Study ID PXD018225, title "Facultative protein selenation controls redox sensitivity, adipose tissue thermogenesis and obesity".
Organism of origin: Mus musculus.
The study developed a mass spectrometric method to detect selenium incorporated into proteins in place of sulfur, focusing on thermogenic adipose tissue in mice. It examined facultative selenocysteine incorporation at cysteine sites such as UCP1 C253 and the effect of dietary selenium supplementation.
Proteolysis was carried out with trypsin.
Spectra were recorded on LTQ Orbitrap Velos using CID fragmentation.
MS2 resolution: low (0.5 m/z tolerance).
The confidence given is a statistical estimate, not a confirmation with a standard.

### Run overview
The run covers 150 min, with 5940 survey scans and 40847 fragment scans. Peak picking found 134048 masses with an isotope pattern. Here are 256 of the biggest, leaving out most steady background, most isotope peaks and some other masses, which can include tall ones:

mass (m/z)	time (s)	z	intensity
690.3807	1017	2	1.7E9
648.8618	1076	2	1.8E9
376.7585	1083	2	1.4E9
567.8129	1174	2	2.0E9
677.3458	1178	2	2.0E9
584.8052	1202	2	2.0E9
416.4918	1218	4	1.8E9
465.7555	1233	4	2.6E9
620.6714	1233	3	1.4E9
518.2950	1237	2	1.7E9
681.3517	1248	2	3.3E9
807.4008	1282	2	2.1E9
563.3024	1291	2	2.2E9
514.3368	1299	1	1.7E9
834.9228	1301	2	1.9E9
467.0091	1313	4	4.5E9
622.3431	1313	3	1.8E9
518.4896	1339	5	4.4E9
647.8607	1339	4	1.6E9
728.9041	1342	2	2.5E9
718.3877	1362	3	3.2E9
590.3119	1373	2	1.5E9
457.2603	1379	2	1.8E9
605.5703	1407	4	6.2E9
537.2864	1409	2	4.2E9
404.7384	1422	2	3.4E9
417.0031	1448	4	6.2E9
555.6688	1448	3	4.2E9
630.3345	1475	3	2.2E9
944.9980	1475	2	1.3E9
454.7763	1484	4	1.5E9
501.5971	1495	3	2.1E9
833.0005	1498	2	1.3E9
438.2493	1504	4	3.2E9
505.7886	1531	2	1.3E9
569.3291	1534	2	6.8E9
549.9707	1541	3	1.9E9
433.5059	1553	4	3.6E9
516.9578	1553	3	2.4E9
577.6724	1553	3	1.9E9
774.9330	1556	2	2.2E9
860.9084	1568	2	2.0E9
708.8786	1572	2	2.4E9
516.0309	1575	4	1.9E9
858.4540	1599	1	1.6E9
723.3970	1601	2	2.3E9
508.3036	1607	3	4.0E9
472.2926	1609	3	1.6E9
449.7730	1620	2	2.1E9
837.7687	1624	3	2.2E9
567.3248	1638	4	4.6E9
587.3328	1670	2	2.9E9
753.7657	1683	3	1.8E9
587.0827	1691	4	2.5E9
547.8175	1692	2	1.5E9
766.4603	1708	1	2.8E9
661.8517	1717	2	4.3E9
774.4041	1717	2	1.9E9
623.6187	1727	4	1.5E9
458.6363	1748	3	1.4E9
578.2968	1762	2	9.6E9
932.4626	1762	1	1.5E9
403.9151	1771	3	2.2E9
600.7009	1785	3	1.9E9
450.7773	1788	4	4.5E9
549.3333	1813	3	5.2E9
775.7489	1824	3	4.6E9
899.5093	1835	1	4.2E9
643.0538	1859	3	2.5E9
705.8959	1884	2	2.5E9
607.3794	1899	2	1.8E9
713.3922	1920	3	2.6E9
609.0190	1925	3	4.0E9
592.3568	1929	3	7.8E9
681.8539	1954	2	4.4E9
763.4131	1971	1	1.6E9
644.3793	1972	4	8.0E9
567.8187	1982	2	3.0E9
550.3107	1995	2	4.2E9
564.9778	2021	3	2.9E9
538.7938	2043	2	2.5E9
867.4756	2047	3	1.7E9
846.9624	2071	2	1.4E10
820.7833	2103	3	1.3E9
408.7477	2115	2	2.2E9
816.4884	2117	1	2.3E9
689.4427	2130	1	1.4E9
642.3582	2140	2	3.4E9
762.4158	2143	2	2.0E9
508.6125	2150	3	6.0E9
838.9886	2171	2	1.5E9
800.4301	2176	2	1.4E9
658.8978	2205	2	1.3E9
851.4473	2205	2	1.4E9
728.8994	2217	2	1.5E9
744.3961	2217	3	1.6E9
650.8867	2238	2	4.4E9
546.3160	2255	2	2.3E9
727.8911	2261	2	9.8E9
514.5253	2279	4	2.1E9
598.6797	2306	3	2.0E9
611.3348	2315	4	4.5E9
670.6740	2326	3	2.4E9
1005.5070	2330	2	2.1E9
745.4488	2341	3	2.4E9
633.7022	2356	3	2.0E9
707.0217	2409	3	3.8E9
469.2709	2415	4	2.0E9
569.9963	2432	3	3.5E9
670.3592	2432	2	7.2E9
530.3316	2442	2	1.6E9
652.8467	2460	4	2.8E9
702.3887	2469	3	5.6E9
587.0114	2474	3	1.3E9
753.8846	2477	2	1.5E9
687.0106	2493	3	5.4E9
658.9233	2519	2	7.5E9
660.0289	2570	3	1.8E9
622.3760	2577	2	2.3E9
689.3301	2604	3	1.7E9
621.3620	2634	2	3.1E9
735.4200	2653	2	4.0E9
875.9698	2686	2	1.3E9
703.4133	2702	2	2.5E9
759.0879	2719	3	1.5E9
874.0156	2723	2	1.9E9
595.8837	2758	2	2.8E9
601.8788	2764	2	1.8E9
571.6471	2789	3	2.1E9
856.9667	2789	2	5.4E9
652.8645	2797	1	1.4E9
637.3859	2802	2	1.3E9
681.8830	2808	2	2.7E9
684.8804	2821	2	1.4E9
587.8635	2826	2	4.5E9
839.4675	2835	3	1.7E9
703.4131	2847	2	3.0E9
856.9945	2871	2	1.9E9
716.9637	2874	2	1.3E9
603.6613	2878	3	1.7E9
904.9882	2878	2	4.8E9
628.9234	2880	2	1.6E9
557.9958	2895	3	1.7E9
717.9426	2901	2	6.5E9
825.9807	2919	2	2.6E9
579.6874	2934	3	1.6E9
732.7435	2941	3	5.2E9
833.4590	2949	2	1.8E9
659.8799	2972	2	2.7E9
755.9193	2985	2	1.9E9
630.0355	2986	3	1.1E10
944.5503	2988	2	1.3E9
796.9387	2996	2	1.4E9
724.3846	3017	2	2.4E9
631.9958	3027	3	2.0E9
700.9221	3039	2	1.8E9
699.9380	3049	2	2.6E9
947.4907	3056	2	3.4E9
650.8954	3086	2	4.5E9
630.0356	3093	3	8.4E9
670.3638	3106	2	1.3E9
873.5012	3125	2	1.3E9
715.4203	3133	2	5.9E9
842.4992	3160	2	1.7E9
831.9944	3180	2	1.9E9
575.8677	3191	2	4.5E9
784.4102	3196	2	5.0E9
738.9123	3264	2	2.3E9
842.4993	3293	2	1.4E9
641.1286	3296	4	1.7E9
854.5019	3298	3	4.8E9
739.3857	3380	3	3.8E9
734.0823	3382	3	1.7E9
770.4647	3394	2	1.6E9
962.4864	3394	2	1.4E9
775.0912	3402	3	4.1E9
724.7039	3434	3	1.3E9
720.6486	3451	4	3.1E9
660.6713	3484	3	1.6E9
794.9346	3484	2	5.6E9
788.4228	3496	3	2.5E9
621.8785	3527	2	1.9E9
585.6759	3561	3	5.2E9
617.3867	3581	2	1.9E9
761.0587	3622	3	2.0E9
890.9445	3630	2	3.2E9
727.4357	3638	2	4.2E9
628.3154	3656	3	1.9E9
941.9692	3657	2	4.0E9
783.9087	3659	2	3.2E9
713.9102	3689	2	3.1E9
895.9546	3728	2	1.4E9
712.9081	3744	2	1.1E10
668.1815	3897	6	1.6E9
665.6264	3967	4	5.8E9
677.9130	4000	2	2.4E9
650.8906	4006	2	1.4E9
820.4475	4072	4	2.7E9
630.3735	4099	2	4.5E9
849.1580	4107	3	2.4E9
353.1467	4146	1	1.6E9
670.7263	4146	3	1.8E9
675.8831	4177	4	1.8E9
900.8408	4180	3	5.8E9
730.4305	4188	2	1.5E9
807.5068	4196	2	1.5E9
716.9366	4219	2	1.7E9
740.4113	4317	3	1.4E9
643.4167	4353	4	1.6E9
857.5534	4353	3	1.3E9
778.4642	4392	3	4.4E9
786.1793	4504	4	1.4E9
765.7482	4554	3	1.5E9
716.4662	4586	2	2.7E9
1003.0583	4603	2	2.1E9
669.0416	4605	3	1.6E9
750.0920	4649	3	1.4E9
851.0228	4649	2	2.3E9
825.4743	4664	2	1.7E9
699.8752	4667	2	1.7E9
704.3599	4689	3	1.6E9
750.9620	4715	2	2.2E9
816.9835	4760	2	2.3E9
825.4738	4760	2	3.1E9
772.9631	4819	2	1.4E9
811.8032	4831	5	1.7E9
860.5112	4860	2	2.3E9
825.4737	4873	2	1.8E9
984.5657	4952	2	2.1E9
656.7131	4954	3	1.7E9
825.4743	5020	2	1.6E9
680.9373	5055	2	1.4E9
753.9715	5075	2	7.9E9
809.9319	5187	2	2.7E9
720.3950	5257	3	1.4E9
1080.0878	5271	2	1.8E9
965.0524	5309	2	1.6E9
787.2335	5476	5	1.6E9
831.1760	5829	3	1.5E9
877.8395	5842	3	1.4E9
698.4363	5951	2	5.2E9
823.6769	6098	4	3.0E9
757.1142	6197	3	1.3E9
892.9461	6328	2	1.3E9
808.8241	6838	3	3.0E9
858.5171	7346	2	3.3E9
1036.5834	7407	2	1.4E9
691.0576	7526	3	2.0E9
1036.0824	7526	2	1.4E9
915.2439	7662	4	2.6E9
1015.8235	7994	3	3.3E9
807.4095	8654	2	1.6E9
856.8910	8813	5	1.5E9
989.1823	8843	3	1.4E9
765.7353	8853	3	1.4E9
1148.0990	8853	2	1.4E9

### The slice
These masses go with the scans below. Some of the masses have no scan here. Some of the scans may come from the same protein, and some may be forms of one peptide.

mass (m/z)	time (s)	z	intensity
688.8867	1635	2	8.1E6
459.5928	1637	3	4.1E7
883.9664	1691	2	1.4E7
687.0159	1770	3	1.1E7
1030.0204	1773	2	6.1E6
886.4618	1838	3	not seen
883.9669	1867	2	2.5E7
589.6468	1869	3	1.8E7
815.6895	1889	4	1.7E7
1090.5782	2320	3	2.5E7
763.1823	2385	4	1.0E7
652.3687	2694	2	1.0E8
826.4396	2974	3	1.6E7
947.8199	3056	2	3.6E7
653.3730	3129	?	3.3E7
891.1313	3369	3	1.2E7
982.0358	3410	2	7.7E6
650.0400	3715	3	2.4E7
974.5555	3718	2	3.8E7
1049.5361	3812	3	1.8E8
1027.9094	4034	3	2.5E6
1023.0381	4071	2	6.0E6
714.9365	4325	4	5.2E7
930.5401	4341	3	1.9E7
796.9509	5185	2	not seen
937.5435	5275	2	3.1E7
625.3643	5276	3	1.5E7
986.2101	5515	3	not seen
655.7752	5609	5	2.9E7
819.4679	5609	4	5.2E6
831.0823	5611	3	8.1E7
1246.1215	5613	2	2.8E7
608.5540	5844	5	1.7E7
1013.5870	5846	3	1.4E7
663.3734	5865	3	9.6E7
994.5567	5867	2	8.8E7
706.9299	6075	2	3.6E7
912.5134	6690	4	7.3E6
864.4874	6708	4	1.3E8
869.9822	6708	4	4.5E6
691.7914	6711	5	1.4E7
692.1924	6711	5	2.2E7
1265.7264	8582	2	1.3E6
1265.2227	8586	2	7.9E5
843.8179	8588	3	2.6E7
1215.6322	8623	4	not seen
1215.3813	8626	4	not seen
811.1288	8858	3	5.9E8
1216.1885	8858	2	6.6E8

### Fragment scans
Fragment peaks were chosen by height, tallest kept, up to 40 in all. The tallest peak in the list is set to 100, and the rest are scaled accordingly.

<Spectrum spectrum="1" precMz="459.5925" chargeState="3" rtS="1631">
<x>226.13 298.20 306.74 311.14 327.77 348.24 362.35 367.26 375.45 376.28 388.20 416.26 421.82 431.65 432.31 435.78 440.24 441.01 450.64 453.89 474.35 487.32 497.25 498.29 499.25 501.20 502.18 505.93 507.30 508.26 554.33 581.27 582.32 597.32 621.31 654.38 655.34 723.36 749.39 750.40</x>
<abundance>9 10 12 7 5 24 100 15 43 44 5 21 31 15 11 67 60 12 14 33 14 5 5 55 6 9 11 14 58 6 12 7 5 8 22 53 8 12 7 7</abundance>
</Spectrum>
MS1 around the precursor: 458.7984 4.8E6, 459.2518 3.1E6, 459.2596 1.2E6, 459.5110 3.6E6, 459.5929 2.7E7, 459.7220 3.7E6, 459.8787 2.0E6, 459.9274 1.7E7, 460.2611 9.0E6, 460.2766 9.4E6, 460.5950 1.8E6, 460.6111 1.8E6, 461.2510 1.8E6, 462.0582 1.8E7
Assigned peaks:
b3^2	298.20
y3^2	327.77
b4^2	362.35
b1	367.26
y1	376.28
b5^2	435.78
y5^2	440.24
precursor-18^3	453.89
b2	498.29
b2 13C	499.25
b6^2	501.20
y6^2	505.93
y2	507.30
y2 13C	508.26
y3	654.38
y3 13C	655.34
b4	723.36
Sequence: (tmt)-HMPQFMK(tmt) (0.99)
Source protein: Oligoribonuclease, mitochondrial (Rexo2, Q9D8S4)

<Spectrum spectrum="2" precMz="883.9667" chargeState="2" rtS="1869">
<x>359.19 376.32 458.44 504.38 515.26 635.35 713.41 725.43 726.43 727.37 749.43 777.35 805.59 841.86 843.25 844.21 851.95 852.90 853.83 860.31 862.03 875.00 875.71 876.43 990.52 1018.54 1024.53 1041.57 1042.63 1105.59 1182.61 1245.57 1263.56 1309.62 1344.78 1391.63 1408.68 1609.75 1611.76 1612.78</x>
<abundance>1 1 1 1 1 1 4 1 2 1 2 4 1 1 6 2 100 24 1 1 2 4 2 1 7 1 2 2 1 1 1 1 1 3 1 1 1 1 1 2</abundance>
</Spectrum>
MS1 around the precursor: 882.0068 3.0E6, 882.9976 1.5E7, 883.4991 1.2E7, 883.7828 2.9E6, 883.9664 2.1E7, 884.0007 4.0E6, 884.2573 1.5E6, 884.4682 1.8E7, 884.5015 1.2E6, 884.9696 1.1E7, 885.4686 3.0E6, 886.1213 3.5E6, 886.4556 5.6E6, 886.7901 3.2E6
Assigned peaks:
y4	635.35
b5	777.35
precursor-18^2	875.00
b9-18	1245.57
b9	1263.56
y10	1309.62
Sequence: (tmt)-EVGM(ox)DLQNMGAK(tmt) (0.90)
Source protein: Hydroxyacid-oxoacid transhydrogenase, mitochondrial (Adhfe1, Q8R0N6)

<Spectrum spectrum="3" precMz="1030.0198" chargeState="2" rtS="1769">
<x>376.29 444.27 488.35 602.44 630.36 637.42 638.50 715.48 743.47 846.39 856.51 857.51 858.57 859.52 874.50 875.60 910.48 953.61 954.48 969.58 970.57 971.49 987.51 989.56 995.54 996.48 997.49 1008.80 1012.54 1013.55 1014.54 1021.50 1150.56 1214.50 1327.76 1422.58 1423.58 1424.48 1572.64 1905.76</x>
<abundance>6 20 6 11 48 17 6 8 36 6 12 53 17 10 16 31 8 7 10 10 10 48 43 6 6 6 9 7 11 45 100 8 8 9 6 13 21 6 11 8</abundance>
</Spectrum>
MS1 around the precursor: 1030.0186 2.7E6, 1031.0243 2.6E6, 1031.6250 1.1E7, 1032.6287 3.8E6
Assigned peaks:
y1	376.29
b2	488.35
y3	637.42
y3 13C	638.50
b5-18	715.48
b6	846.39
y6	910.48
b12	1422.58
Sequence: (tmt)-EESGTLSSEASDFNK(tmt) (0.90)
Source protein: Coiled-coil domain-containing protein 186 (Ccdc186, Q8C9S4)

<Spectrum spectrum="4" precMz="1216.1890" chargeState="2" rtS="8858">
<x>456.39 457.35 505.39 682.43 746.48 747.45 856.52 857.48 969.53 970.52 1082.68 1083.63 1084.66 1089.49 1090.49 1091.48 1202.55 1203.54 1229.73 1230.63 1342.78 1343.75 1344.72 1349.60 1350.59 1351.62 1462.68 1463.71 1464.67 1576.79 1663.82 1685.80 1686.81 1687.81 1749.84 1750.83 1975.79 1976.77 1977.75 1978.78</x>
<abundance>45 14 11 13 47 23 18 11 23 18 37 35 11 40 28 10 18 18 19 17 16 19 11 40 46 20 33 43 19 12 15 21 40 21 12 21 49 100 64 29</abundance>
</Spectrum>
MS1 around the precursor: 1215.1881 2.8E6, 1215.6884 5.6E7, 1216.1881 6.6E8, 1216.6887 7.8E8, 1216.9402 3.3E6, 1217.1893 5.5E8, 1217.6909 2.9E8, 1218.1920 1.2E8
Assigned peaks:
b2	456.39
b2 13C	457.35
y2	505.39
b4	682.43
y4	746.48
y4 13C	747.45
b6	856.52
b6 13C	857.48
b7	969.53
b8	1082.68
y6	1089.49
y6 13C	1090.49
y7	1202.55
b9	1229.73
b9 13C	1230.63
b10	1342.78
y8	1349.60
y9	1462.68
b12	1685.80
y12	1749.84
y14	1975.79
Sequence: (tmt)-ILPESSILFLC(nem)DLQEK(tmt) (0.99)
Source protein: Isochorismatase domain-containing protein 2A (Isoc2a, P85094)

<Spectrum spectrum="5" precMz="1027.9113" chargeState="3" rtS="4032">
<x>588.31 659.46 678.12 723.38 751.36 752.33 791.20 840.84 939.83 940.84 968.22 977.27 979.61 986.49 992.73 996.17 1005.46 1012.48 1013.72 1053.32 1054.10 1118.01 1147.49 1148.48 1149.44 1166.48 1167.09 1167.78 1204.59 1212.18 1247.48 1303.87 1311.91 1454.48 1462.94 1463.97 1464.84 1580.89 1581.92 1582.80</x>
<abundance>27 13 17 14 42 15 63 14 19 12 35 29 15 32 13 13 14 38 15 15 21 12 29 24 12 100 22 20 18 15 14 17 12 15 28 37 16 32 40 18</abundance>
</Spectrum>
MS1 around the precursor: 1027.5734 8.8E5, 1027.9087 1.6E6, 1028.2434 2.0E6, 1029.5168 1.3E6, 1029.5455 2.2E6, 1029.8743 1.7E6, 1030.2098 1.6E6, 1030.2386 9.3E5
Assigned peaks:
b3	588.31
y4	659.46
y11^2	678.12
a4	723.38
b4 or b12^2	751.36
y13^2	791.20
y14^2	840.84
y16^2	939.83
y17^2	968.22
y19^2	1053.32
y20^2	1118.01
b8	1147.49
b8 13C	1148.48
y21^2	1166.48
b9	1204.59
b21^2	1212.18
y22^2	1247.48
y23^2	1311.91
y13	1580.89
Sequence: (tmt)-TEQYPEGLGPTVPELGAQGIRPVSK(tmt) (0.90)
Source protein: Isochorismatase domain-containing protein 2A (Isoc2a, P85094)

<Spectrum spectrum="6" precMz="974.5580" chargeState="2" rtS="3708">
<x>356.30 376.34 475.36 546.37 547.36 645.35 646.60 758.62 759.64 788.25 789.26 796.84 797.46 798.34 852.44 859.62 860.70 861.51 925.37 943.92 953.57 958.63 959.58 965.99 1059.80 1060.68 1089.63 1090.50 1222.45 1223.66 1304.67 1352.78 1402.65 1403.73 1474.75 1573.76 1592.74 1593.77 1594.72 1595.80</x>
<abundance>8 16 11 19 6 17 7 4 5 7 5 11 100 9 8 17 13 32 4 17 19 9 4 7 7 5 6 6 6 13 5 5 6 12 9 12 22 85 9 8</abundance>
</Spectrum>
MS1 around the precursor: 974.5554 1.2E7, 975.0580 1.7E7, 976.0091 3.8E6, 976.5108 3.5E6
Assigned peaks:
b3	356.30
y1	376.34
y2	475.36
y3	546.37
y3 13C	547.36
y4	645.35
y5	758.62
y13^2	797.46
y6	859.62
y7	958.63
y7 13C	959.58
y8	1059.80
y8 13C	1060.68
b10	1089.63
b13	1402.65
y13	1592.74
Sequence: NLQPGSEYTVTLVAVK(tmt) (0.99)
Source protein: Fibronectin (Fn1, P11276)

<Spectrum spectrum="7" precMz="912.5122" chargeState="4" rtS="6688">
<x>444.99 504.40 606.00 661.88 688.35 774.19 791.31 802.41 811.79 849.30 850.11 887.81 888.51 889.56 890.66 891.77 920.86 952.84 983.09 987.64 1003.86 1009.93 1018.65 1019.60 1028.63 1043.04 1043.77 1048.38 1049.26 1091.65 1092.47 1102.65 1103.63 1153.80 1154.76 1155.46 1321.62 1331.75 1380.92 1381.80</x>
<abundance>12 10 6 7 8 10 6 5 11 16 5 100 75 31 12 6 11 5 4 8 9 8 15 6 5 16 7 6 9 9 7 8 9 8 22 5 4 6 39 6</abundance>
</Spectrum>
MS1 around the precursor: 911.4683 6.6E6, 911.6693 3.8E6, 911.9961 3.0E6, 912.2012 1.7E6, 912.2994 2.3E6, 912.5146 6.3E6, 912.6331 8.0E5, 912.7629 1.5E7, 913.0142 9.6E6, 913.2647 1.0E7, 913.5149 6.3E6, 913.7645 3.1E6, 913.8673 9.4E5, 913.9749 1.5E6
Assigned peaks:
y6^2	444.99
y2	504.40
b4	688.35
b19^3	774.19
b20^3	811.79
b21^3	849.30
b22^3	887.81
y6	888.51
y6 13C	889.56
b23^3	920.86
y7	987.64
b16^2	1018.65
y17-18^2	1028.63
b28^3	1091.65
y8	1102.65
y19^2	1154.76
Sequence: (tmt)-TDELPQLVTLPHPN(deam)LHGPEILDVPSTVQK(tmt) (0.80); else (tmt)-TDELPQ(deam)LVTLPHPNLHGPEILDVPSTVQK(tmt) (0.05); else something else (0.15)
These differ only in where the modification sits.
Source protein: Fibronectin (Fn1, P11276)

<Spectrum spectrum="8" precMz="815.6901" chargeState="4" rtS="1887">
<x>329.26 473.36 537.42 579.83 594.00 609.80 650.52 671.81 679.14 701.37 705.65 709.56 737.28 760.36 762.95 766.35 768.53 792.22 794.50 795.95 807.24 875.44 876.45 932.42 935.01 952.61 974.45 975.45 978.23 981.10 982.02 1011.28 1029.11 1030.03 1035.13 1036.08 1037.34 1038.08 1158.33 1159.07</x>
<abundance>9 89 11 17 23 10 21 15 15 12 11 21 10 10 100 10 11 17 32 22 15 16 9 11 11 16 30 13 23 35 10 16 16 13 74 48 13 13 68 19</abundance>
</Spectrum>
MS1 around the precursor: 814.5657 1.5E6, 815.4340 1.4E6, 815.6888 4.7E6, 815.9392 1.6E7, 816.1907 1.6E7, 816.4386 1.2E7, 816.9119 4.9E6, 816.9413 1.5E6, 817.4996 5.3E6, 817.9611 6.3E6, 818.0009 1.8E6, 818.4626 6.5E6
Assigned peaks:
y3	329.26
b5^2	473.36
b7^2	537.42
b8^2	594.00
b9^2	650.52
b10^2	679.14
b13^2 or b23^3	935.01
y17^2	952.61
y18^2	981.10
y19^2	1037.34
y22^2	1158.33
Sequence: (tmt)-GEK(tmt)GDAGLLGPK(tmt)GETGDVGM(ox)TGAEGPR (0.90)
Source protein: Adiponectin (Adipoq, Q60994)

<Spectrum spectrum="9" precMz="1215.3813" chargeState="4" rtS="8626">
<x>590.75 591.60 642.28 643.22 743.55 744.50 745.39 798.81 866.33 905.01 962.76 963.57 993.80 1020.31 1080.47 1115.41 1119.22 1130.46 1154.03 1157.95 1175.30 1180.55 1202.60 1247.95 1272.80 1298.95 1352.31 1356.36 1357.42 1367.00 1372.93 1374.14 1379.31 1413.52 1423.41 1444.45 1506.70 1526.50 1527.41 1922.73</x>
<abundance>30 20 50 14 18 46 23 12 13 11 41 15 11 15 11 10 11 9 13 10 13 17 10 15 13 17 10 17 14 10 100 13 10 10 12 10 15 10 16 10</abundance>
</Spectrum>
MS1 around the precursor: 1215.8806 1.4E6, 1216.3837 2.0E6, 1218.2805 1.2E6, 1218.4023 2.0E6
Assigned peaks:
b4	743.55
y5	744.50
y5 13C	745.39
y19^3	866.33
y13^2	962.76
y14^2	1020.31
y25^3	1080.47
b8	1130.46
y19^2	1298.95
y20^2	1356.36
y33^3	1372.93
y35^3	1444.45
y30^2	1922.73
Sequence: (tmt)-LWTLSANDMEDDSVDLIDSDELLDPEDLK(tmt)RPDPASLK(tmt) (0.90)
Source protein: Anamorsin (Ciapin1, Q8WTY4)

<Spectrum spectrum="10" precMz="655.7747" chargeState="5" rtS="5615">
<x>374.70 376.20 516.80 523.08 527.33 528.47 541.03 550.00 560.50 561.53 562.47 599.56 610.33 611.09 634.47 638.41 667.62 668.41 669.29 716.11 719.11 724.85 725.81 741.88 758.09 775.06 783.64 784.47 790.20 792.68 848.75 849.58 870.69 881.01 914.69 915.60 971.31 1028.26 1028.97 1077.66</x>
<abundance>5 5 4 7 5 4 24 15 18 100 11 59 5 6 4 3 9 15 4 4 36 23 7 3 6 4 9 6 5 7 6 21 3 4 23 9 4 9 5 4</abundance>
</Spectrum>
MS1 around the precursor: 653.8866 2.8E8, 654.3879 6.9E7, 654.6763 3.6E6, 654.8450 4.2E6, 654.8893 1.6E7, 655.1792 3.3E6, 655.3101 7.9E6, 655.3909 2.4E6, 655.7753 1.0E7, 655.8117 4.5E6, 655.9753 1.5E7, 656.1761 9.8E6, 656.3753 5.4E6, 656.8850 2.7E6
Assigned peaks:
y1	376.20
y6^2	561.53
y7^2	611.09
y4 or b7-18^2	667.62
y8^2	668.41
y9^2	724.85
b8^2	741.88
b9-18^2	783.64
y10^2	790.20
b11^2	914.69
b12^2	971.31
b13^2	1028.26
b14^2	1077.66
Sequence: (tmt)-YDDLK(tmt)EEMTLMLNVPK(tmt)PGHK(tmt) (0.90)
Source protein: Unconventional myosin-Va (Myo5a, Q99104)

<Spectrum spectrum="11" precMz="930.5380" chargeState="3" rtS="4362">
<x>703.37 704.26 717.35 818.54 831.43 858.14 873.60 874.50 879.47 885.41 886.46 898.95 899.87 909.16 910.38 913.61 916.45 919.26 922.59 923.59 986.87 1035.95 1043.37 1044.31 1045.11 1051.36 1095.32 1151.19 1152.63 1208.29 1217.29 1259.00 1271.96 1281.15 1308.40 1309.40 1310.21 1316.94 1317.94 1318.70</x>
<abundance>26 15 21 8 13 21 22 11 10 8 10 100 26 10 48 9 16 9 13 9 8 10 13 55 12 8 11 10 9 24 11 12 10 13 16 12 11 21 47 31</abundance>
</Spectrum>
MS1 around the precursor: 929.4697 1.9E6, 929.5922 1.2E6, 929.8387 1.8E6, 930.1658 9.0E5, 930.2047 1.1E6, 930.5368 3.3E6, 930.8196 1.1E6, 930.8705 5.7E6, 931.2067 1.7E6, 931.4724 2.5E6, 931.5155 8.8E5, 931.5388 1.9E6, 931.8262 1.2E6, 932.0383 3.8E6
Assigned peaks:
y4 or b4	703.37
b5	831.43
b11^2	858.14
b12-18^2	913.61
b12^2	922.59
b13^2	986.87
b7	1043.37
y14^2 or b14^2	1044.31
b16^2	1151.19
y16^2	1152.63
Sequence: (tmt)-QETDQLVSNLK(tmt)EENTLLK(tmt) (0.99)
Source protein: Unconventional myosin-Va (Myo5a, Q99104)

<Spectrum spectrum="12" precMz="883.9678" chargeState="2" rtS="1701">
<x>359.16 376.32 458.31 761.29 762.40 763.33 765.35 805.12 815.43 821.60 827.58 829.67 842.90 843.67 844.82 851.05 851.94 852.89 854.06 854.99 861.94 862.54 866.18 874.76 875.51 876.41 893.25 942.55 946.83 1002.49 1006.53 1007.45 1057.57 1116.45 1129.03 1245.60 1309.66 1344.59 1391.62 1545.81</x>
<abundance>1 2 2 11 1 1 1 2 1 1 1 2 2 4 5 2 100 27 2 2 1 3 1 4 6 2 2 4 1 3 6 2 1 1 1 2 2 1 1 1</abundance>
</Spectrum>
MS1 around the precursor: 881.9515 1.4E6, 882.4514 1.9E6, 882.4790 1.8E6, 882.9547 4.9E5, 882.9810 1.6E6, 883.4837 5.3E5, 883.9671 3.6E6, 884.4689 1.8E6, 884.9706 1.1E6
Assigned peaks:
b5	761.29
b5 13C	762.40
precursor-18^2	874.76
b7	1002.49
y7	1006.53
y7 13C	1007.45
b9-18	1245.60
y10	1309.66
Sequence: (tmt)-EVGMDLQNM(ox)GAK(tmt) (0.99)
Source protein: Hydroxyacid-oxoacid transhydrogenase, mitochondrial (Adhfe1, Q8R0N6)

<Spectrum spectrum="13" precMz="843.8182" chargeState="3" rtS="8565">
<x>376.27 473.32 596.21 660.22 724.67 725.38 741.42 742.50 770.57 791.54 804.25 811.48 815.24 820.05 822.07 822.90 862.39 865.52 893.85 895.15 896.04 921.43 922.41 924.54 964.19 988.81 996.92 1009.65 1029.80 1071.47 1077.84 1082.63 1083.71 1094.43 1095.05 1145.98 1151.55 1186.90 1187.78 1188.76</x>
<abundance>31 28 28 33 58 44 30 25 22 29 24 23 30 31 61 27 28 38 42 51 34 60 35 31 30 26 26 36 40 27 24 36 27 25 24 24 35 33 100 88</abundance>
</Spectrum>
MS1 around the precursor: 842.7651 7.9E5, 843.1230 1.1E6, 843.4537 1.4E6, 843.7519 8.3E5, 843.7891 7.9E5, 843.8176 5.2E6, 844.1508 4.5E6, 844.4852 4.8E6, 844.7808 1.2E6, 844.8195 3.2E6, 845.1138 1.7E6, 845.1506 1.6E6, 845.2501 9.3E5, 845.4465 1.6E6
Assigned peaks:
y1	376.27
y2	473.32
y7^2	724.67
b5	741.42
y10^2	895.15
b14^2	1077.84
b8	1082.63
b8 13C	1083.71
y14^2	1094.43
Sequence: (tmt)-LGILDLLDEEC(nem)K(tmt)MPK(tmt) (0.90)
Source protein: Unconventional myosin-Va (Myo5a, Q99104)

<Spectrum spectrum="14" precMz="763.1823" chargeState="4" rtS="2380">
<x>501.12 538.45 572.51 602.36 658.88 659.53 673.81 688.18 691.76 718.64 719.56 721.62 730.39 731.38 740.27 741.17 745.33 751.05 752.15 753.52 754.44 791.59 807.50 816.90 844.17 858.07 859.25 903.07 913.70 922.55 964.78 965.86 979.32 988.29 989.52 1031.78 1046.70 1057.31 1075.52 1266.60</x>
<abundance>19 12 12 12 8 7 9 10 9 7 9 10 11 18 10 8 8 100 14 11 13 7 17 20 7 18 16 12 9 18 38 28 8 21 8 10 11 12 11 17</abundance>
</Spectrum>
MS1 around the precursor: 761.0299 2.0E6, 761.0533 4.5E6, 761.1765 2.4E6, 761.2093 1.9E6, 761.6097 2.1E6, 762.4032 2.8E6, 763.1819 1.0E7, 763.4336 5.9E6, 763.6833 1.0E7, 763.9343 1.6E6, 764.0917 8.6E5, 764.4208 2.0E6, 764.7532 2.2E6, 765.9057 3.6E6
Assigned peaks:
b4	602.36
y12^3	688.18
b12^2	718.64
b6	730.39
y13^3	731.38
y7^2	751.05
y8^2	807.50
y16^3	816.90
y9^2	858.07
y10-18^2	913.70
y10^2	922.55
y11^2	988.29
y12^2	1031.78
y5	1046.70
b9	1075.52
Sequence: (tmt)-LGSDGAEESMETLPK(tmt)PSEK(tmt)K(tmt) (0.99)
Source protein: Nucleolar RNA helicase 2 (Ddx21, Q9JIK5)

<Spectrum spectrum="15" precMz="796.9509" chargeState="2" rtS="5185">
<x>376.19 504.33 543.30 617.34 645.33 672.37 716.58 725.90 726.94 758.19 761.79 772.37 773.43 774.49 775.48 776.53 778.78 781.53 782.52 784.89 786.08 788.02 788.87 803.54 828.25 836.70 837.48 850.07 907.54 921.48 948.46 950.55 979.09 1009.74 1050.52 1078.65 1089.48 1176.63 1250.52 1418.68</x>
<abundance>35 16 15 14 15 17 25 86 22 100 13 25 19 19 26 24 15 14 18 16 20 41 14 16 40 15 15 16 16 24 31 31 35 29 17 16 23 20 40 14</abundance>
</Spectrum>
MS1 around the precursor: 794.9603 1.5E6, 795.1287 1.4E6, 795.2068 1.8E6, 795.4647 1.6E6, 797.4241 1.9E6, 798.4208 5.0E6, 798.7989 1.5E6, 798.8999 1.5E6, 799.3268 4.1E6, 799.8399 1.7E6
Assigned peaks:
y1	376.19
b3	543.30
b4-18	672.37
y5	774.49
precursor-18^2	788.02
b6	950.55
y7	1050.52
y8-18	1089.48
Sequence: (tmt)-QQGFEMPGLK(tmt) (0.35); else something else (0.65)
Source protein: Pleckstrin homology domain-containing family G member 3 (Plekhg3, Q4VAC9), if the peptide is right

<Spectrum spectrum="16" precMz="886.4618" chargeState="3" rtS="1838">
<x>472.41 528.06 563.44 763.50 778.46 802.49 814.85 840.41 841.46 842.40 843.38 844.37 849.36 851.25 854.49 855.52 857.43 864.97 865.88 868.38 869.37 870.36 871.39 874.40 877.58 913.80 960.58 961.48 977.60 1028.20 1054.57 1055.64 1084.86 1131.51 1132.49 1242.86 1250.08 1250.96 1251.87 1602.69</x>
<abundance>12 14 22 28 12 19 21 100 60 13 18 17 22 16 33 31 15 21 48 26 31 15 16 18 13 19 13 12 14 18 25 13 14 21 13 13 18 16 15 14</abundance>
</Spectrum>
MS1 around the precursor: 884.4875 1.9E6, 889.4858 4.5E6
Assigned peaks:
b6^2	528.06
b4 or b11^2	763.50
b13-18^2 or b13-17^2	840.41
b13^2	849.36
y17^2	865.88
b14^2	913.80
y9	960.58
b15^2	977.60
b16^2	1028.20
b6 or y20^2	1054.57
b17^2	1084.86
y11	1131.51
y16	1602.69
Sequence: (tmt)-YRITYQPSTGEGNEQTITVGGR with an M+1 precursor (0.90)
Source protein: Collagen alpha-1(XII) chain (Col12a1, Q60847)

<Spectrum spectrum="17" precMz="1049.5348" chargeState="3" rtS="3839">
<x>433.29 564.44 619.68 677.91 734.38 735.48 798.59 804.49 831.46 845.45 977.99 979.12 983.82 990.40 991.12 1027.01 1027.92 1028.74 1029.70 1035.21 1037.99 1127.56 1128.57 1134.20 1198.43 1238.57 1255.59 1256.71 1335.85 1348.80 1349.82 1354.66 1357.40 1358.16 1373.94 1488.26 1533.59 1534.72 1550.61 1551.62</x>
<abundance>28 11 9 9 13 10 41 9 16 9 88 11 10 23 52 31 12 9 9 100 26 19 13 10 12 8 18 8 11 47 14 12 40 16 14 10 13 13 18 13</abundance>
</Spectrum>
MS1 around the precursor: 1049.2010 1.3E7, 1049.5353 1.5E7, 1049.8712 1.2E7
Assigned peaks: none made
Sequence: unknown

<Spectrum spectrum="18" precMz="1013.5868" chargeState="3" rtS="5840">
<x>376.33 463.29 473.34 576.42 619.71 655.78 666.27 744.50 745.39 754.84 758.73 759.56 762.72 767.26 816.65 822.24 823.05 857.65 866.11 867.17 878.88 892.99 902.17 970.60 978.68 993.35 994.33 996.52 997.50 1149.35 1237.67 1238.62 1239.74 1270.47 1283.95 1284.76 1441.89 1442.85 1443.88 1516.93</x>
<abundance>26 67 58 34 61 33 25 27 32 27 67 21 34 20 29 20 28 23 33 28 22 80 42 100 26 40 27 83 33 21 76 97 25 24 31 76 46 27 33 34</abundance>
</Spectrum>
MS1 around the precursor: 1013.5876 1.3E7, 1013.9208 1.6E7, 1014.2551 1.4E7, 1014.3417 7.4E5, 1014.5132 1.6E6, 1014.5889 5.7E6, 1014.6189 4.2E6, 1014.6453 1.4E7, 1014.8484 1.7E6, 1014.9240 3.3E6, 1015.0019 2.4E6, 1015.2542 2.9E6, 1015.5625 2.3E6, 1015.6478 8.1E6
Assigned peaks:
y1	376.33
y2	473.34
y6^2	619.71
b4	744.50
b11^2	758.73
y9^2	762.72
b12^2	822.24
b5 or b13-17^2	857.65
b13^2	866.11
b6	970.60
y6	1237.67
b18^2	1283.95
Sequence: (tmt)-ERNDLIVFLADQSAPYFK(tmt)PK(tmt) (0.90)
Source protein: T-cell immunomodulatory protein (Itfg1, Q99KW9)

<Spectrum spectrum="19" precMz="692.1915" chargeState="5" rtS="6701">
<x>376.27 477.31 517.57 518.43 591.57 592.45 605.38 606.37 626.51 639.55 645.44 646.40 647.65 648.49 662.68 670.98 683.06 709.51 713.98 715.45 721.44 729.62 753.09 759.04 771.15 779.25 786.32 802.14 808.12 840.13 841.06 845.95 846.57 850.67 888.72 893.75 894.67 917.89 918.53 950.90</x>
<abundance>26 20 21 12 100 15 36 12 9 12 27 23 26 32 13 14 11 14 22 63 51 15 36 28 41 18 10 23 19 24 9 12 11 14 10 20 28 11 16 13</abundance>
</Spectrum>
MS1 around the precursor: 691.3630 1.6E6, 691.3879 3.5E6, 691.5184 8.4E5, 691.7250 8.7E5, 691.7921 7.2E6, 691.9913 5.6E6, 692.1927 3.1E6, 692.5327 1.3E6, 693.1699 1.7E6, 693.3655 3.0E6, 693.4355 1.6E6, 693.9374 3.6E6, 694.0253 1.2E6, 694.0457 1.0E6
Assigned peaks:
y1	376.27
y2	477.31
y3	605.38
y3 13C	606.37
b4	645.44
y18^3	721.44
b13^2 or y21^3	845.95
y6 or y22^3	888.72
Sequence: (tmt)-TSVQFQNFLPTVVHPGDLQTQLAVQTK(tmt) with an M+2 precursor (0.80); else something else (0.20)
Source protein: AP-2 complex subunit alpha-1 (Ap2a1, P17426), if the peptide is right

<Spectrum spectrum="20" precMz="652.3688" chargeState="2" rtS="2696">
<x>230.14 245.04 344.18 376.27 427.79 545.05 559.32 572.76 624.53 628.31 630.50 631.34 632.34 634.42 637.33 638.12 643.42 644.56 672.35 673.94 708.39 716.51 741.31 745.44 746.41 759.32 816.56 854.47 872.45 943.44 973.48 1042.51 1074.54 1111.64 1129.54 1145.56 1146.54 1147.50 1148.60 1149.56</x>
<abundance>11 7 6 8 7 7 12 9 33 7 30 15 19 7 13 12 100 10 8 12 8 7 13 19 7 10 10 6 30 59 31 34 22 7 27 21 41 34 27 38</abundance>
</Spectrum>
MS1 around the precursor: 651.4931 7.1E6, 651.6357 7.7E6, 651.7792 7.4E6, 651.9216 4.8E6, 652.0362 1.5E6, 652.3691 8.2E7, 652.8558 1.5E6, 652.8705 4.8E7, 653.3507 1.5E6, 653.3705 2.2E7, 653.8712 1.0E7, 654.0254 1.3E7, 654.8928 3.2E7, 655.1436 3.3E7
Assigned peaks:
y2-17	245.04
y3-17	344.18
b2	559.32
y6	632.34
precursor-18^2	643.42
b3	672.35
b4-18	741.31
y7	745.44
y7 13C	746.41
b4	759.32
b5-18	854.47
b5	872.45
b6	943.44
y8	973.48
b7	1042.51
b8-18	1111.64
b8	1129.54
Sequence: (tmt)-TC(nem)ISLAVSR (0.99)
Source protein: AP-2 complex subunit alpha-1 (Ap2a1, P17426)

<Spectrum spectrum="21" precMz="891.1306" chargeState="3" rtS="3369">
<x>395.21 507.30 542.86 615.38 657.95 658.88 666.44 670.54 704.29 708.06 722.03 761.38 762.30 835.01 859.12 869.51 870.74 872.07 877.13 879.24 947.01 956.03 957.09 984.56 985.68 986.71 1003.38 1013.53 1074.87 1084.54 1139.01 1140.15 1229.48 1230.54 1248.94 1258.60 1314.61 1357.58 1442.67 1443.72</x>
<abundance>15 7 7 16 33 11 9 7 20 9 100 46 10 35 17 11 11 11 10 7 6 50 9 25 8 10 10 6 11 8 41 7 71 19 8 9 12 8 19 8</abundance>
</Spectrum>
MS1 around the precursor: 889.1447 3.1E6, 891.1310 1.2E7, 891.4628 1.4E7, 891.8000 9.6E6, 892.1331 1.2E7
Assigned peaks:
y3	395.21
b6^2	507.30
b7^2	542.86
y11^2	615.38
b9^2	657.95
y6	704.29
b10^2	722.03
y7	761.38
y7 13C	762.30
b12^2	835.01
y16^2	879.24
b14-18^2	947.01
b14^2	956.03
b15^2	984.56
y18^2	986.71
y9	1003.38
b6	1013.53
b7	1084.54
b18^2	1139.01
y11	1229.48
y11 13C	1230.54
b20^2	1248.94
b9	1314.61
y12	1357.58
b10	1442.67
b10 13C	1443.72
Sequence: (tmt)-RWQLTVATEQPELEGPPDGYR (0.99)
Source protein: Nucleolar RNA helicase 2 (Ddx21, Q9JIK5)

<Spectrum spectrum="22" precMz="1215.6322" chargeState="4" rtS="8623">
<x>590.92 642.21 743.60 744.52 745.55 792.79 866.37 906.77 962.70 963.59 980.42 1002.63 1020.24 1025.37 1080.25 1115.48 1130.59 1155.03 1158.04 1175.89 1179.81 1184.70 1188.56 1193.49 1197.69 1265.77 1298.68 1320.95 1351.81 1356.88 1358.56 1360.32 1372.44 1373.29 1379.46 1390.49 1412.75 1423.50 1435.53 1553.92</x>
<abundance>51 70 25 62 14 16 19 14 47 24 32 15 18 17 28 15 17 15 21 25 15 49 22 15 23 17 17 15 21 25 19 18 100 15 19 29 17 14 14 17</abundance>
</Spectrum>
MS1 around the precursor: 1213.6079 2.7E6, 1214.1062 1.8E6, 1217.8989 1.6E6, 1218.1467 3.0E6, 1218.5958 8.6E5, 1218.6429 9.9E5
Assigned peaks:
b4	743.60
y5	744.52
y5 13C	745.55
y19^3	866.37
y13^2	962.70
y14^2	1020.24
b8	1130.59
b19^2	1175.89
y17^2	1197.69
y19^2	1298.68
b32^3	1372.44
y21^2	1412.75
Sequence: (tmt)-LWTLSANDMEDDSVDLIDSDELLDPEDLK(tmt)RPDPASLK(tmt) with an M+1 precursor (0.90)
Source protein: Anamorsin (Ciapin1, Q8WTY4)

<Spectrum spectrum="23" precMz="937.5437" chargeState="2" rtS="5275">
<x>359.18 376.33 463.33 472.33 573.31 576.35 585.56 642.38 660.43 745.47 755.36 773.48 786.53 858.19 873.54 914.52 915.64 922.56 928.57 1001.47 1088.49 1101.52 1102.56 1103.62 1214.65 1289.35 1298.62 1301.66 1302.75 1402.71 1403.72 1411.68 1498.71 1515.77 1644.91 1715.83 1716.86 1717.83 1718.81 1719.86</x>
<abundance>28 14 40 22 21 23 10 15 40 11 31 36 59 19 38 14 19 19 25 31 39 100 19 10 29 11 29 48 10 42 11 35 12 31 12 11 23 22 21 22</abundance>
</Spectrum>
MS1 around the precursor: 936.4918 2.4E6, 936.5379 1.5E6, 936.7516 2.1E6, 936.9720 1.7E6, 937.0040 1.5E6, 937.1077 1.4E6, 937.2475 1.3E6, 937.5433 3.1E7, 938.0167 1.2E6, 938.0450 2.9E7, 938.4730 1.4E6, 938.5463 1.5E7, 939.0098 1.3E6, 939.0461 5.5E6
Assigned peaks:
b1	359.18
y1	376.33
y2	463.33
b2	472.33
b3	573.31
y3	576.35
b4-18 or y9-18^2	642.38
b4	660.43
a5	745.47
b5-18	755.36
b5	773.48
y5	786.53
y6	873.54
precursor-18^2	928.57
b6	1001.47
b7	1088.49
y7	1101.52
y7 13C	1102.56
y8	1214.65
b9	1298.62
y9	1301.66
y9 13C	1302.75
y10	1402.71
y10 13C	1403.72
b10	1411.68
b11	1498.71
y11	1515.77
Sequence: (tmt)-ELTSIC(nem)SPIISK(tmt) (0.99)
Source protein: Heat shock 70 kDa protein 4 (Hspa4, Q61316)

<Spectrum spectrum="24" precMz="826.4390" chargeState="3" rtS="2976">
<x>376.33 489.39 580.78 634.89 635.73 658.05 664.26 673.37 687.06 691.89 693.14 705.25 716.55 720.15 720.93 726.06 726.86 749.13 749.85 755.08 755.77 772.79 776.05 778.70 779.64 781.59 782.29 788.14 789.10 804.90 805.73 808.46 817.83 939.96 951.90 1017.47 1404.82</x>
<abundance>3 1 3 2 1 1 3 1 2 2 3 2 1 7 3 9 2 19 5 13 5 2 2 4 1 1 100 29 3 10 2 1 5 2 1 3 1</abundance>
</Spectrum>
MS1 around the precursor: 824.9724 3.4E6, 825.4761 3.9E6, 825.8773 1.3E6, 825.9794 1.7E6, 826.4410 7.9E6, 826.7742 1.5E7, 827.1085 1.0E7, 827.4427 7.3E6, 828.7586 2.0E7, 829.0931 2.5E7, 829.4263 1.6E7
Assigned peaks:
b12^3	580.78
b14^3	664.26
b15^3	693.14
b16^3	726.06
b17-18^3	749.13
b17^3	755.08
b18-18^3	782.29
b18^3 or y12^2	788.14
b8	1017.47
Sequence: (tmt)-VSSDNVADLHDK(tmt)YSSVSVP (0.60); else something else (0.40)
Source protein: Proteasome subunit beta type-5 (Psmb5, O55234), if the peptide is right

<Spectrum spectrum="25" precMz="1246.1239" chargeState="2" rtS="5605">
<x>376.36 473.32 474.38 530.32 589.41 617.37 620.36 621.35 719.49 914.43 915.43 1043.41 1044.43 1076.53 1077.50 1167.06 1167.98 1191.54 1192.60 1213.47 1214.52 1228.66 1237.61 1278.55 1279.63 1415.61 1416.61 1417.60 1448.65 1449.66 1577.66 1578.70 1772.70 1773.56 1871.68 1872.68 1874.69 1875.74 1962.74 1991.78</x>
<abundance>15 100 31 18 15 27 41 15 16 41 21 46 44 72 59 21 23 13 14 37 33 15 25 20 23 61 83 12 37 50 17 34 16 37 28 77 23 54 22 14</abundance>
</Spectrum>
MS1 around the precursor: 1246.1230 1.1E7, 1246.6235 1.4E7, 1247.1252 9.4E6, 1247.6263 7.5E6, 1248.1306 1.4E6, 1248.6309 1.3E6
Assigned peaks:
y1	376.36
y2	473.32
y2 13C	474.38
b2	530.32
a3	589.41
b3	617.37
y3	620.36
y3 13C	621.35
y4	719.49
b6	914.43
b6 13C	915.43
b7	1043.41
y6	1076.53
y6 13C	1077.50
y7	1191.54
b9	1213.47
b9 13C	1214.52
y8	1278.55
b11	1415.61
y10	1448.65
y11	1577.66
b13	1772.70
b14	1871.68
y14	1874.69
Sequence: (tmt)-WNSPAEEGLSDC(nem)EVFPK(tmt) (0.99)
Source protein: Heat shock 70 kDa protein 4 (Hspa4, Q61316)

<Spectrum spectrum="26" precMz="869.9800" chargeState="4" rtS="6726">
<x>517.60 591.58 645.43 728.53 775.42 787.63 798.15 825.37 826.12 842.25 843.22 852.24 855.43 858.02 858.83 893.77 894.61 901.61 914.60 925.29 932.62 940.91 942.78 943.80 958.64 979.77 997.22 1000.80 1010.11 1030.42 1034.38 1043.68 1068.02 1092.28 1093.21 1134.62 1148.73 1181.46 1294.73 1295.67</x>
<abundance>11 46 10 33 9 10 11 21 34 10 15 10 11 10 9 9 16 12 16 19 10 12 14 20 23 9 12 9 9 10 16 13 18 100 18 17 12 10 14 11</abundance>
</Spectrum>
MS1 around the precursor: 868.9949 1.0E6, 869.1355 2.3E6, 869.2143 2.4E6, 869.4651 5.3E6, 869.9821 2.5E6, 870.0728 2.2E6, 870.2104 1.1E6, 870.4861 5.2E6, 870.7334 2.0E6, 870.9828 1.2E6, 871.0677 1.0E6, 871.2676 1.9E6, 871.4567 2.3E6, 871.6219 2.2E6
Assigned peaks:
b8^2	591.58
b4	645.43
y18^3	728.53
y5	775.42
y13^2	825.37
b14^2	914.60
y15^2	943.80
y17^2	1043.68
y18^2	1092.28
y19^2	1148.73
b8	1181.46
b9	1294.73
b9 13C	1295.67
Sequence: (tmt)-TSVQFQNFLPTVVHPGDLQTQLAVQTK(tmt) and a sodium ion in place of a proton (+21.982 Da), position not fixed by the fragments (0.40); else something else (0.60)
Source protein: AP-2 complex subunit alpha-1 (Ap2a1, P17426), if the peptide is right

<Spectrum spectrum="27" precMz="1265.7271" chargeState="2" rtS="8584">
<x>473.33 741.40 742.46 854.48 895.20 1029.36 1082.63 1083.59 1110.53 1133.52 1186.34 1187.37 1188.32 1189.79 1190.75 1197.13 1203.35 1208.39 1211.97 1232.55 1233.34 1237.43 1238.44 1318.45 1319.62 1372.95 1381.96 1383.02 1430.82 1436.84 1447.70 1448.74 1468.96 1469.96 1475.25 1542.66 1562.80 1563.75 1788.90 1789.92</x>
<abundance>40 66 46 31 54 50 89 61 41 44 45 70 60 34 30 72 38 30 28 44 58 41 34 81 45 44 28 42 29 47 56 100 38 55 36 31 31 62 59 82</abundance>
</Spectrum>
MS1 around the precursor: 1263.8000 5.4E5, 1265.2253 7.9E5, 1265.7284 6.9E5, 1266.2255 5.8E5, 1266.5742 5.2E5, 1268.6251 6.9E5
Assigned peaks:
y2	473.33
b5	741.40
b6	854.48
y10^2	895.20
b8	1082.63
b8 13C	1083.59
y5	1189.79
y5 13C	1190.75
y7-17	1430.82
y7	1447.70
y8	1562.80
y10	1788.90
Sequence: (tmt)-LGILDLLDEEC(nem)K(tmt)MPK(tmt) with an M+1 precursor (0.99)
Source protein: Unconventional myosin-Va (Myo5a, Q99104)

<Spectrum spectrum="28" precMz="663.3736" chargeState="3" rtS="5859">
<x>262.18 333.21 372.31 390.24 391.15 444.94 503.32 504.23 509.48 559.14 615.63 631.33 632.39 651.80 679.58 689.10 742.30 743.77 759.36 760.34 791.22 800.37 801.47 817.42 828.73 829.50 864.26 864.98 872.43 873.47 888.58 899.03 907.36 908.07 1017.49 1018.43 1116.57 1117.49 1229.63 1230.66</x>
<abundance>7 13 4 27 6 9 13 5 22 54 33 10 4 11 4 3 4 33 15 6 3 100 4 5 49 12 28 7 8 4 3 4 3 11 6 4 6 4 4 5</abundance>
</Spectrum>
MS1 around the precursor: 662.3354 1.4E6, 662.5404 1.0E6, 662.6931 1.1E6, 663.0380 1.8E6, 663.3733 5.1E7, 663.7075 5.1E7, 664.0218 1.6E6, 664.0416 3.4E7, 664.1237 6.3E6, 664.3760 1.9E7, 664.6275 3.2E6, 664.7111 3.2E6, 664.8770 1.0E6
Assigned peaks:
y2	262.18
y3	333.21
y4	390.24
y4 13C	391.15
b7^2	444.94
y5	503.32
y5 13C	504.23
b8^2	509.48
b9^2	559.14
b10^2	615.63
y6	631.33
y6 13C	632.39
b11^2	679.58
b12^2	743.77
y7	759.36
y7 13C	760.34
b13^2 or b6-17	800.37
b6	817.42
b14^2	828.73
b15^2	864.26
y8	872.43
y8 13C	873.47
b7	888.58
b8	1017.49
b8 13C	1018.43
b9	1116.57
b9 13C	1117.49
b10	1229.63
Sequence: (tmt)-ASTQSLAEVLQQLGASR (0.99)
Source protein: All-trans-retinol 13,14-reductase (Retsat, Q64FW2)

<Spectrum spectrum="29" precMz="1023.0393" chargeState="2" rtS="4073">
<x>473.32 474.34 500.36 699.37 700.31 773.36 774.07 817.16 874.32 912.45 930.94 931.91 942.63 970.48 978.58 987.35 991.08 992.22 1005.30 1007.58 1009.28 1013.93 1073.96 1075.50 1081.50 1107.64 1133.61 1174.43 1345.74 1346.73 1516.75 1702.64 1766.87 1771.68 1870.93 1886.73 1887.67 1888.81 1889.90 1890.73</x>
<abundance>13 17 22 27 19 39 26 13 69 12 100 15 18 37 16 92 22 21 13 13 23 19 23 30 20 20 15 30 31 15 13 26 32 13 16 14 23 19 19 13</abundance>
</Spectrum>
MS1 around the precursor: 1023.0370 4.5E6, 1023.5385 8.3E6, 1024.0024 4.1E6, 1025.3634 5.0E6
Assigned peaks:
y4	699.37
b5	773.36
y6	912.45
precursor-18^2	1013.93
b8	1133.61
y11	1516.75
Sequence: (tmt)-AVEDEQMTVNPPEK(tmt) (0.90)
Source protein: Nestin (Nes, Q6P5H2)

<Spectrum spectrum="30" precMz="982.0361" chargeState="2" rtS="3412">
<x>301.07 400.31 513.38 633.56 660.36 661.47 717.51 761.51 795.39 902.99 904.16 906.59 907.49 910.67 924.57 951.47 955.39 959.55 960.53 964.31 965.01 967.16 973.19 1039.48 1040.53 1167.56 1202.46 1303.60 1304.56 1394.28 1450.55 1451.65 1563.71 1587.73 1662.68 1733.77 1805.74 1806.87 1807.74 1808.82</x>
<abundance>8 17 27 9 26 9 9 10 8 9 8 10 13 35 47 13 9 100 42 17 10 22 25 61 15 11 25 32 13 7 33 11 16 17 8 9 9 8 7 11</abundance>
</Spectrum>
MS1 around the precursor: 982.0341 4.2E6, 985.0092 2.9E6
Assigned peaks:
b1	301.07
b2	400.31
b3	513.38
b4	660.36
b4 13C	661.47
b5	761.51
b6-18 or y5-18	906.59
y5-17 or b6-17	907.49
b6 or y5	924.57
precursor-18^2	973.19
y6	1039.48
y6 13C	1040.53
b8	1167.56
y7	1202.46
y8	1303.60
y8 13C	1304.56
y9	1450.55
y9 13C	1451.65
y10	1563.71
b11	1587.73
y11	1662.68
Sequence: (tmt)-AVLFTYDQYQEK(tmt) (0.99)
Source protein: Adiponectin (Adipoq, Q60994)

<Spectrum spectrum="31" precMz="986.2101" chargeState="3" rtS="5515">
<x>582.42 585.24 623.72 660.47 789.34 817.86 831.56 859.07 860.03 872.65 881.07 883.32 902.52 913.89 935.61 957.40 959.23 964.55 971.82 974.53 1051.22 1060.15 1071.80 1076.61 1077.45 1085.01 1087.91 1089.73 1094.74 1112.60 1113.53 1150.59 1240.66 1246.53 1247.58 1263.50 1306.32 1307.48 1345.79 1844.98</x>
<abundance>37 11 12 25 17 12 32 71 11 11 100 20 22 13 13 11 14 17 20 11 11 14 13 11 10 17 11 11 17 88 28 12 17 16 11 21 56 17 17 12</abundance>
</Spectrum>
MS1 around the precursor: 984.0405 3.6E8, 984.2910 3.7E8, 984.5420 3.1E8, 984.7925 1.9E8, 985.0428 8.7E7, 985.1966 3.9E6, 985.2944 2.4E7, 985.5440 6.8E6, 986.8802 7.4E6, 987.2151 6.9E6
Assigned peaks:
b4	582.42
y6	660.47
y7	789.34
b17^2	859.07
y8	902.52
b19^2	971.82
b10	1076.61
b21^2	1085.01
y10	1112.60
y10 13C	1113.53
y11	1240.66
b25^2	1306.32
b13	1345.79
b18	1844.98
Sequence: (tmt)-AAPLPGPTAAGIVGENAQPILESNIGNR (0.90)
Source protein: G patch domain-containing protein 2 (Gpatch2, Q7TQC7)

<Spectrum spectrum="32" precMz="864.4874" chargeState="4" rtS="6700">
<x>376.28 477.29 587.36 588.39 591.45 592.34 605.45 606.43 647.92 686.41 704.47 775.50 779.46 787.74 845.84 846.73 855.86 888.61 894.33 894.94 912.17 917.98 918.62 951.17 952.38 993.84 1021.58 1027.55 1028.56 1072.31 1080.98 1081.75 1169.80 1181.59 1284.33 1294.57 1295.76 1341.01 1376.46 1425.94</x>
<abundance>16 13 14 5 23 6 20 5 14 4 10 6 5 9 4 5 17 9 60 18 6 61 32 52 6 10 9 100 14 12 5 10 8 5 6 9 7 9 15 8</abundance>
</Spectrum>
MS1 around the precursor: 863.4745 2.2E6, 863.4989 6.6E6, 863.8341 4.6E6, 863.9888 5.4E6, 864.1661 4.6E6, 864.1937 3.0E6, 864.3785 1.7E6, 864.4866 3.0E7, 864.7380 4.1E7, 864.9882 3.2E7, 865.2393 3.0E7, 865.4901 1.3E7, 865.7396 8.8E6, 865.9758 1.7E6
Assigned peaks:
y1	376.28
y2	477.29
y3-18	587.36
b8^2	591.45
y3	605.45
y3 13C	606.43
b9^2	647.92
y4-18	686.41
y4	704.47
y5	775.50
y6	888.61
y18-18^2	1072.31
y18^2	1080.98
b19^2	1169.80
b8	1181.59
b21^2	1284.33
b9	1294.57
b9 13C	1295.76
b22^2	1341.01
b23^2	1376.46
b24^2	1425.94
Sequence: (tmt)-TSVQFQNFLPTVVHPGDLQTQLAVQTK(tmt) (0.90)
Source protein: AP-2 complex subunit alpha-1 (Ap2a1, P17426)

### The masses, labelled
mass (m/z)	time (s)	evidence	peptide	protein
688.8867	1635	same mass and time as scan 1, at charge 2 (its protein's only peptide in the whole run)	(tmt)-HMPQFMK(tmt)	Rexo2 (rests on one peptide)
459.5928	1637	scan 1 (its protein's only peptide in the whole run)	(tmt)-HMPQFMK(tmt)	Rexo2 (rests on one peptide)
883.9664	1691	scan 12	(tmt)-EVGMDLQNM(ox)GAK(tmt)	Adhfe1
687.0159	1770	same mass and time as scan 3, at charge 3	(tmt)-EESGTLSSEASDFNK(tmt)	Ccdc186
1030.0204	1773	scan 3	(tmt)-EESGTLSSEASDFNK(tmt)	Ccdc186
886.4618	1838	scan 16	(tmt)-YRITYQPSTGEGNEQTITVGGR with an M+1 precursor	Col12a1
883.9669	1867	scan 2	(tmt)-EVGM(ox)DLQNMGAK(tmt)	Adhfe1
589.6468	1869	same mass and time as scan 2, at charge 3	(tmt)-EVGM(ox)DLQNMGAK(tmt)	Adhfe1
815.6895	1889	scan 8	(tmt)-GEK(tmt)GDAGLLGPK(tmt)GETGDVGM(ox)TGAEGPR	Adipoq
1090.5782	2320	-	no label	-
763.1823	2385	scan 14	(tmt)-LGSDGAEESMETLPK(tmt)PSEK(tmt)K(tmt)	Ddx21
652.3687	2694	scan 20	(tmt)-TC(nem)ISLAVSR	Ap2a1
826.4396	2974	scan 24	(tmt)-VSSDNVADLHDK(tmt)YSSVSVP (uncertain)	Psmb5, if the peptide is right
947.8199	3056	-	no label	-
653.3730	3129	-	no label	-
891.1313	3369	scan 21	(tmt)-RWQLTVATEQPELEGPPDGYR	Ddx21
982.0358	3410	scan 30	(tmt)-AVLFTYDQYQEK(tmt)	Adipoq
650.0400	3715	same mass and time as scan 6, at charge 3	NLQPGSEYTVTLVAVK(tmt)	Fn1
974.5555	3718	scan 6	NLQPGSEYTVTLVAVK(tmt)	Fn1
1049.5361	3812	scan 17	no label	-
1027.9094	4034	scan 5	(tmt)-TEQYPEGLGPTVPELGAQGIRPVSK(tmt)	Isoc2a
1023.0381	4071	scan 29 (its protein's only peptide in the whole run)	(tmt)-AVEDEQMTVNPPEK(tmt)	Nes (rests on one peptide)
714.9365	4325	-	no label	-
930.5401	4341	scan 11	(tmt)-QETDQLVSNLK(tmt)EENTLLK(tmt)	Myo5a
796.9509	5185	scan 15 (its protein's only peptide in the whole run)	(tmt)-QQGFEMPGLK(tmt) (only a guess)	Plekhg3, if the peptide is right (rests on one peptide)
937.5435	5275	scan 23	(tmt)-ELTSIC(nem)SPIISK(tmt)	Hspa4
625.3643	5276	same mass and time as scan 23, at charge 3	(tmt)-ELTSIC(nem)SPIISK(tmt)	Hspa4
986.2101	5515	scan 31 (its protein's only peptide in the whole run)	(tmt)-AAPLPGPTAAGIVGENAQPILESNIGNR	Gpatch2 (rests on one peptide)
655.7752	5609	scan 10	(tmt)-YDDLK(tmt)EEMTLMLNVPK(tmt)PGHK(tmt)	Myo5a
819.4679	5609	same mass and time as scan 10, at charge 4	(tmt)-YDDLK(tmt)EEMTLMLNVPK(tmt)PGHK(tmt)	Myo5a
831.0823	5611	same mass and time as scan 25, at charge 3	(tmt)-WNSPAEEGLSDC(nem)EVFPK(tmt)	Hspa4
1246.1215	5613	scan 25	(tmt)-WNSPAEEGLSDC(nem)EVFPK(tmt)	Hspa4
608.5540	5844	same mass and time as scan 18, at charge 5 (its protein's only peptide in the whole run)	(tmt)-ERNDLIVFLADQSAPYFK(tmt)PK(tmt)	Itfg1 (rests on one peptide)
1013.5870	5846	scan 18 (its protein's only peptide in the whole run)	(tmt)-ERNDLIVFLADQSAPYFK(tmt)PK(tmt)	Itfg1 (rests on one peptide)
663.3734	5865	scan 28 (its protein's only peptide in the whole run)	(tmt)-ASTQSLAEVLQQLGASR	Retsat (rests on one peptide)
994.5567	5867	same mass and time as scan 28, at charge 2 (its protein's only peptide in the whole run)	(tmt)-ASTQSLAEVLQQLGASR	Retsat (rests on one peptide)
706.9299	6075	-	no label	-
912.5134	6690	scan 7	(tmt)-TDELPQLVTLPHPN(deam)LHGPEILDVPSTVQK(tmt) (site uncertain)	Fn1
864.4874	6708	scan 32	(tmt)-TSVQFQNFLPTVVHPGDLQTQLAVQTK(tmt)	Ap2a1
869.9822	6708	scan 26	(tmt)-TSVQFQNFLPTVVHPGDLQTQLAVQTK(tmt) with a sodium ion in place of a proton (+21.982 Da); the site is not settled (only a guess)	Ap2a1, if the peptide is right
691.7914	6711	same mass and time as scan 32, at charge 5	(tmt)-TSVQFQNFLPTVVHPGDLQTQLAVQTK(tmt)	Ap2a1
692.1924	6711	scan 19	(tmt)-TSVQFQNFLPTVVHPGDLQTQLAVQTK(tmt) with an M+2 precursor (uncertain)	Ap2a1, if the peptide is right
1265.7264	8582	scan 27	(tmt)-LGILDLLDEEC(nem)K(tmt)MPK(tmt) with an M+1 precursor	Myo5a
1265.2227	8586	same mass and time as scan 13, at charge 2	(tmt)-LGILDLLDEEC(nem)K(tmt)MPK(tmt)	Myo5a
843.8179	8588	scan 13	(tmt)-LGILDLLDEEC(nem)K(tmt)MPK(tmt)	Myo5a
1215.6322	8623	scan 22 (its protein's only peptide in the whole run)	(tmt)-LWTLSANDMEDDSVDLIDSDELLDPEDLK(tmt)RPDPASLK(tmt) with an M+1 precursor	Ciapin1 (rests on one peptide)
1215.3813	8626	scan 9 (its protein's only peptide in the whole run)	(tmt)-LWTLSANDMEDDSVDLIDSDELLDPEDLK(tmt)RPDPASLK(tmt)	Ciapin1 (rests on one peptide)
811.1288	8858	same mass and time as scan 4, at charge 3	(tmt)-ILPESSILFLC(nem)DLQEK(tmt)	Isoc2a
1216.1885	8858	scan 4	(tmt)-ILPESSILFLC(nem)DLQEK(tmt)	Isoc2a

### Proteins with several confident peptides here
- Scans 4 and 5: 2 peptides of Isochorismatase domain-containing protein 2A (Isoc2a, P85094). These scans cover residues 11-26 and 58-82 of its 206 residues.
- Scans 6 and 7: 2 peptides of Fibronectin (Fn1, P11276). These scans cover residues 1054-1069 and 2081-2109 of its 2477 residues.
- Scans 8 and 30: 2 peptides of Adiponectin (Adipoq, Q60994). These scans cover residues 69-95 and 184-195 of its 247 residues.
- Scans 10, 11, 13 and 27: 3 peptides of Unconventional myosin-Va (Myo5a, Q99104). These scans cover residues 503-517, 1018-1035 and 1092-1111 of its 1853 residues.
- Scans 14 and 21: 2 peptides of Nucleolar RNA helicase 2 (Ddx21, Q9JIK5). These scans cover residues 11-30 and 774-794 of its 851 residues.
- Scans 20 and 32: 2 peptides of AP-2 complex subunit alpha-1 (Ap2a1, P17426). These scans cover residues 224-232 and 784-810 of its 977 residues. Scans 19 and 26 may belong here too.
- Scans 23 and 25: 2 peptides of Heat shock 70 kDa protein 4 (Hspa4, Q61316). These scans cover residues 406-422 and 775-786 of its 841 residues.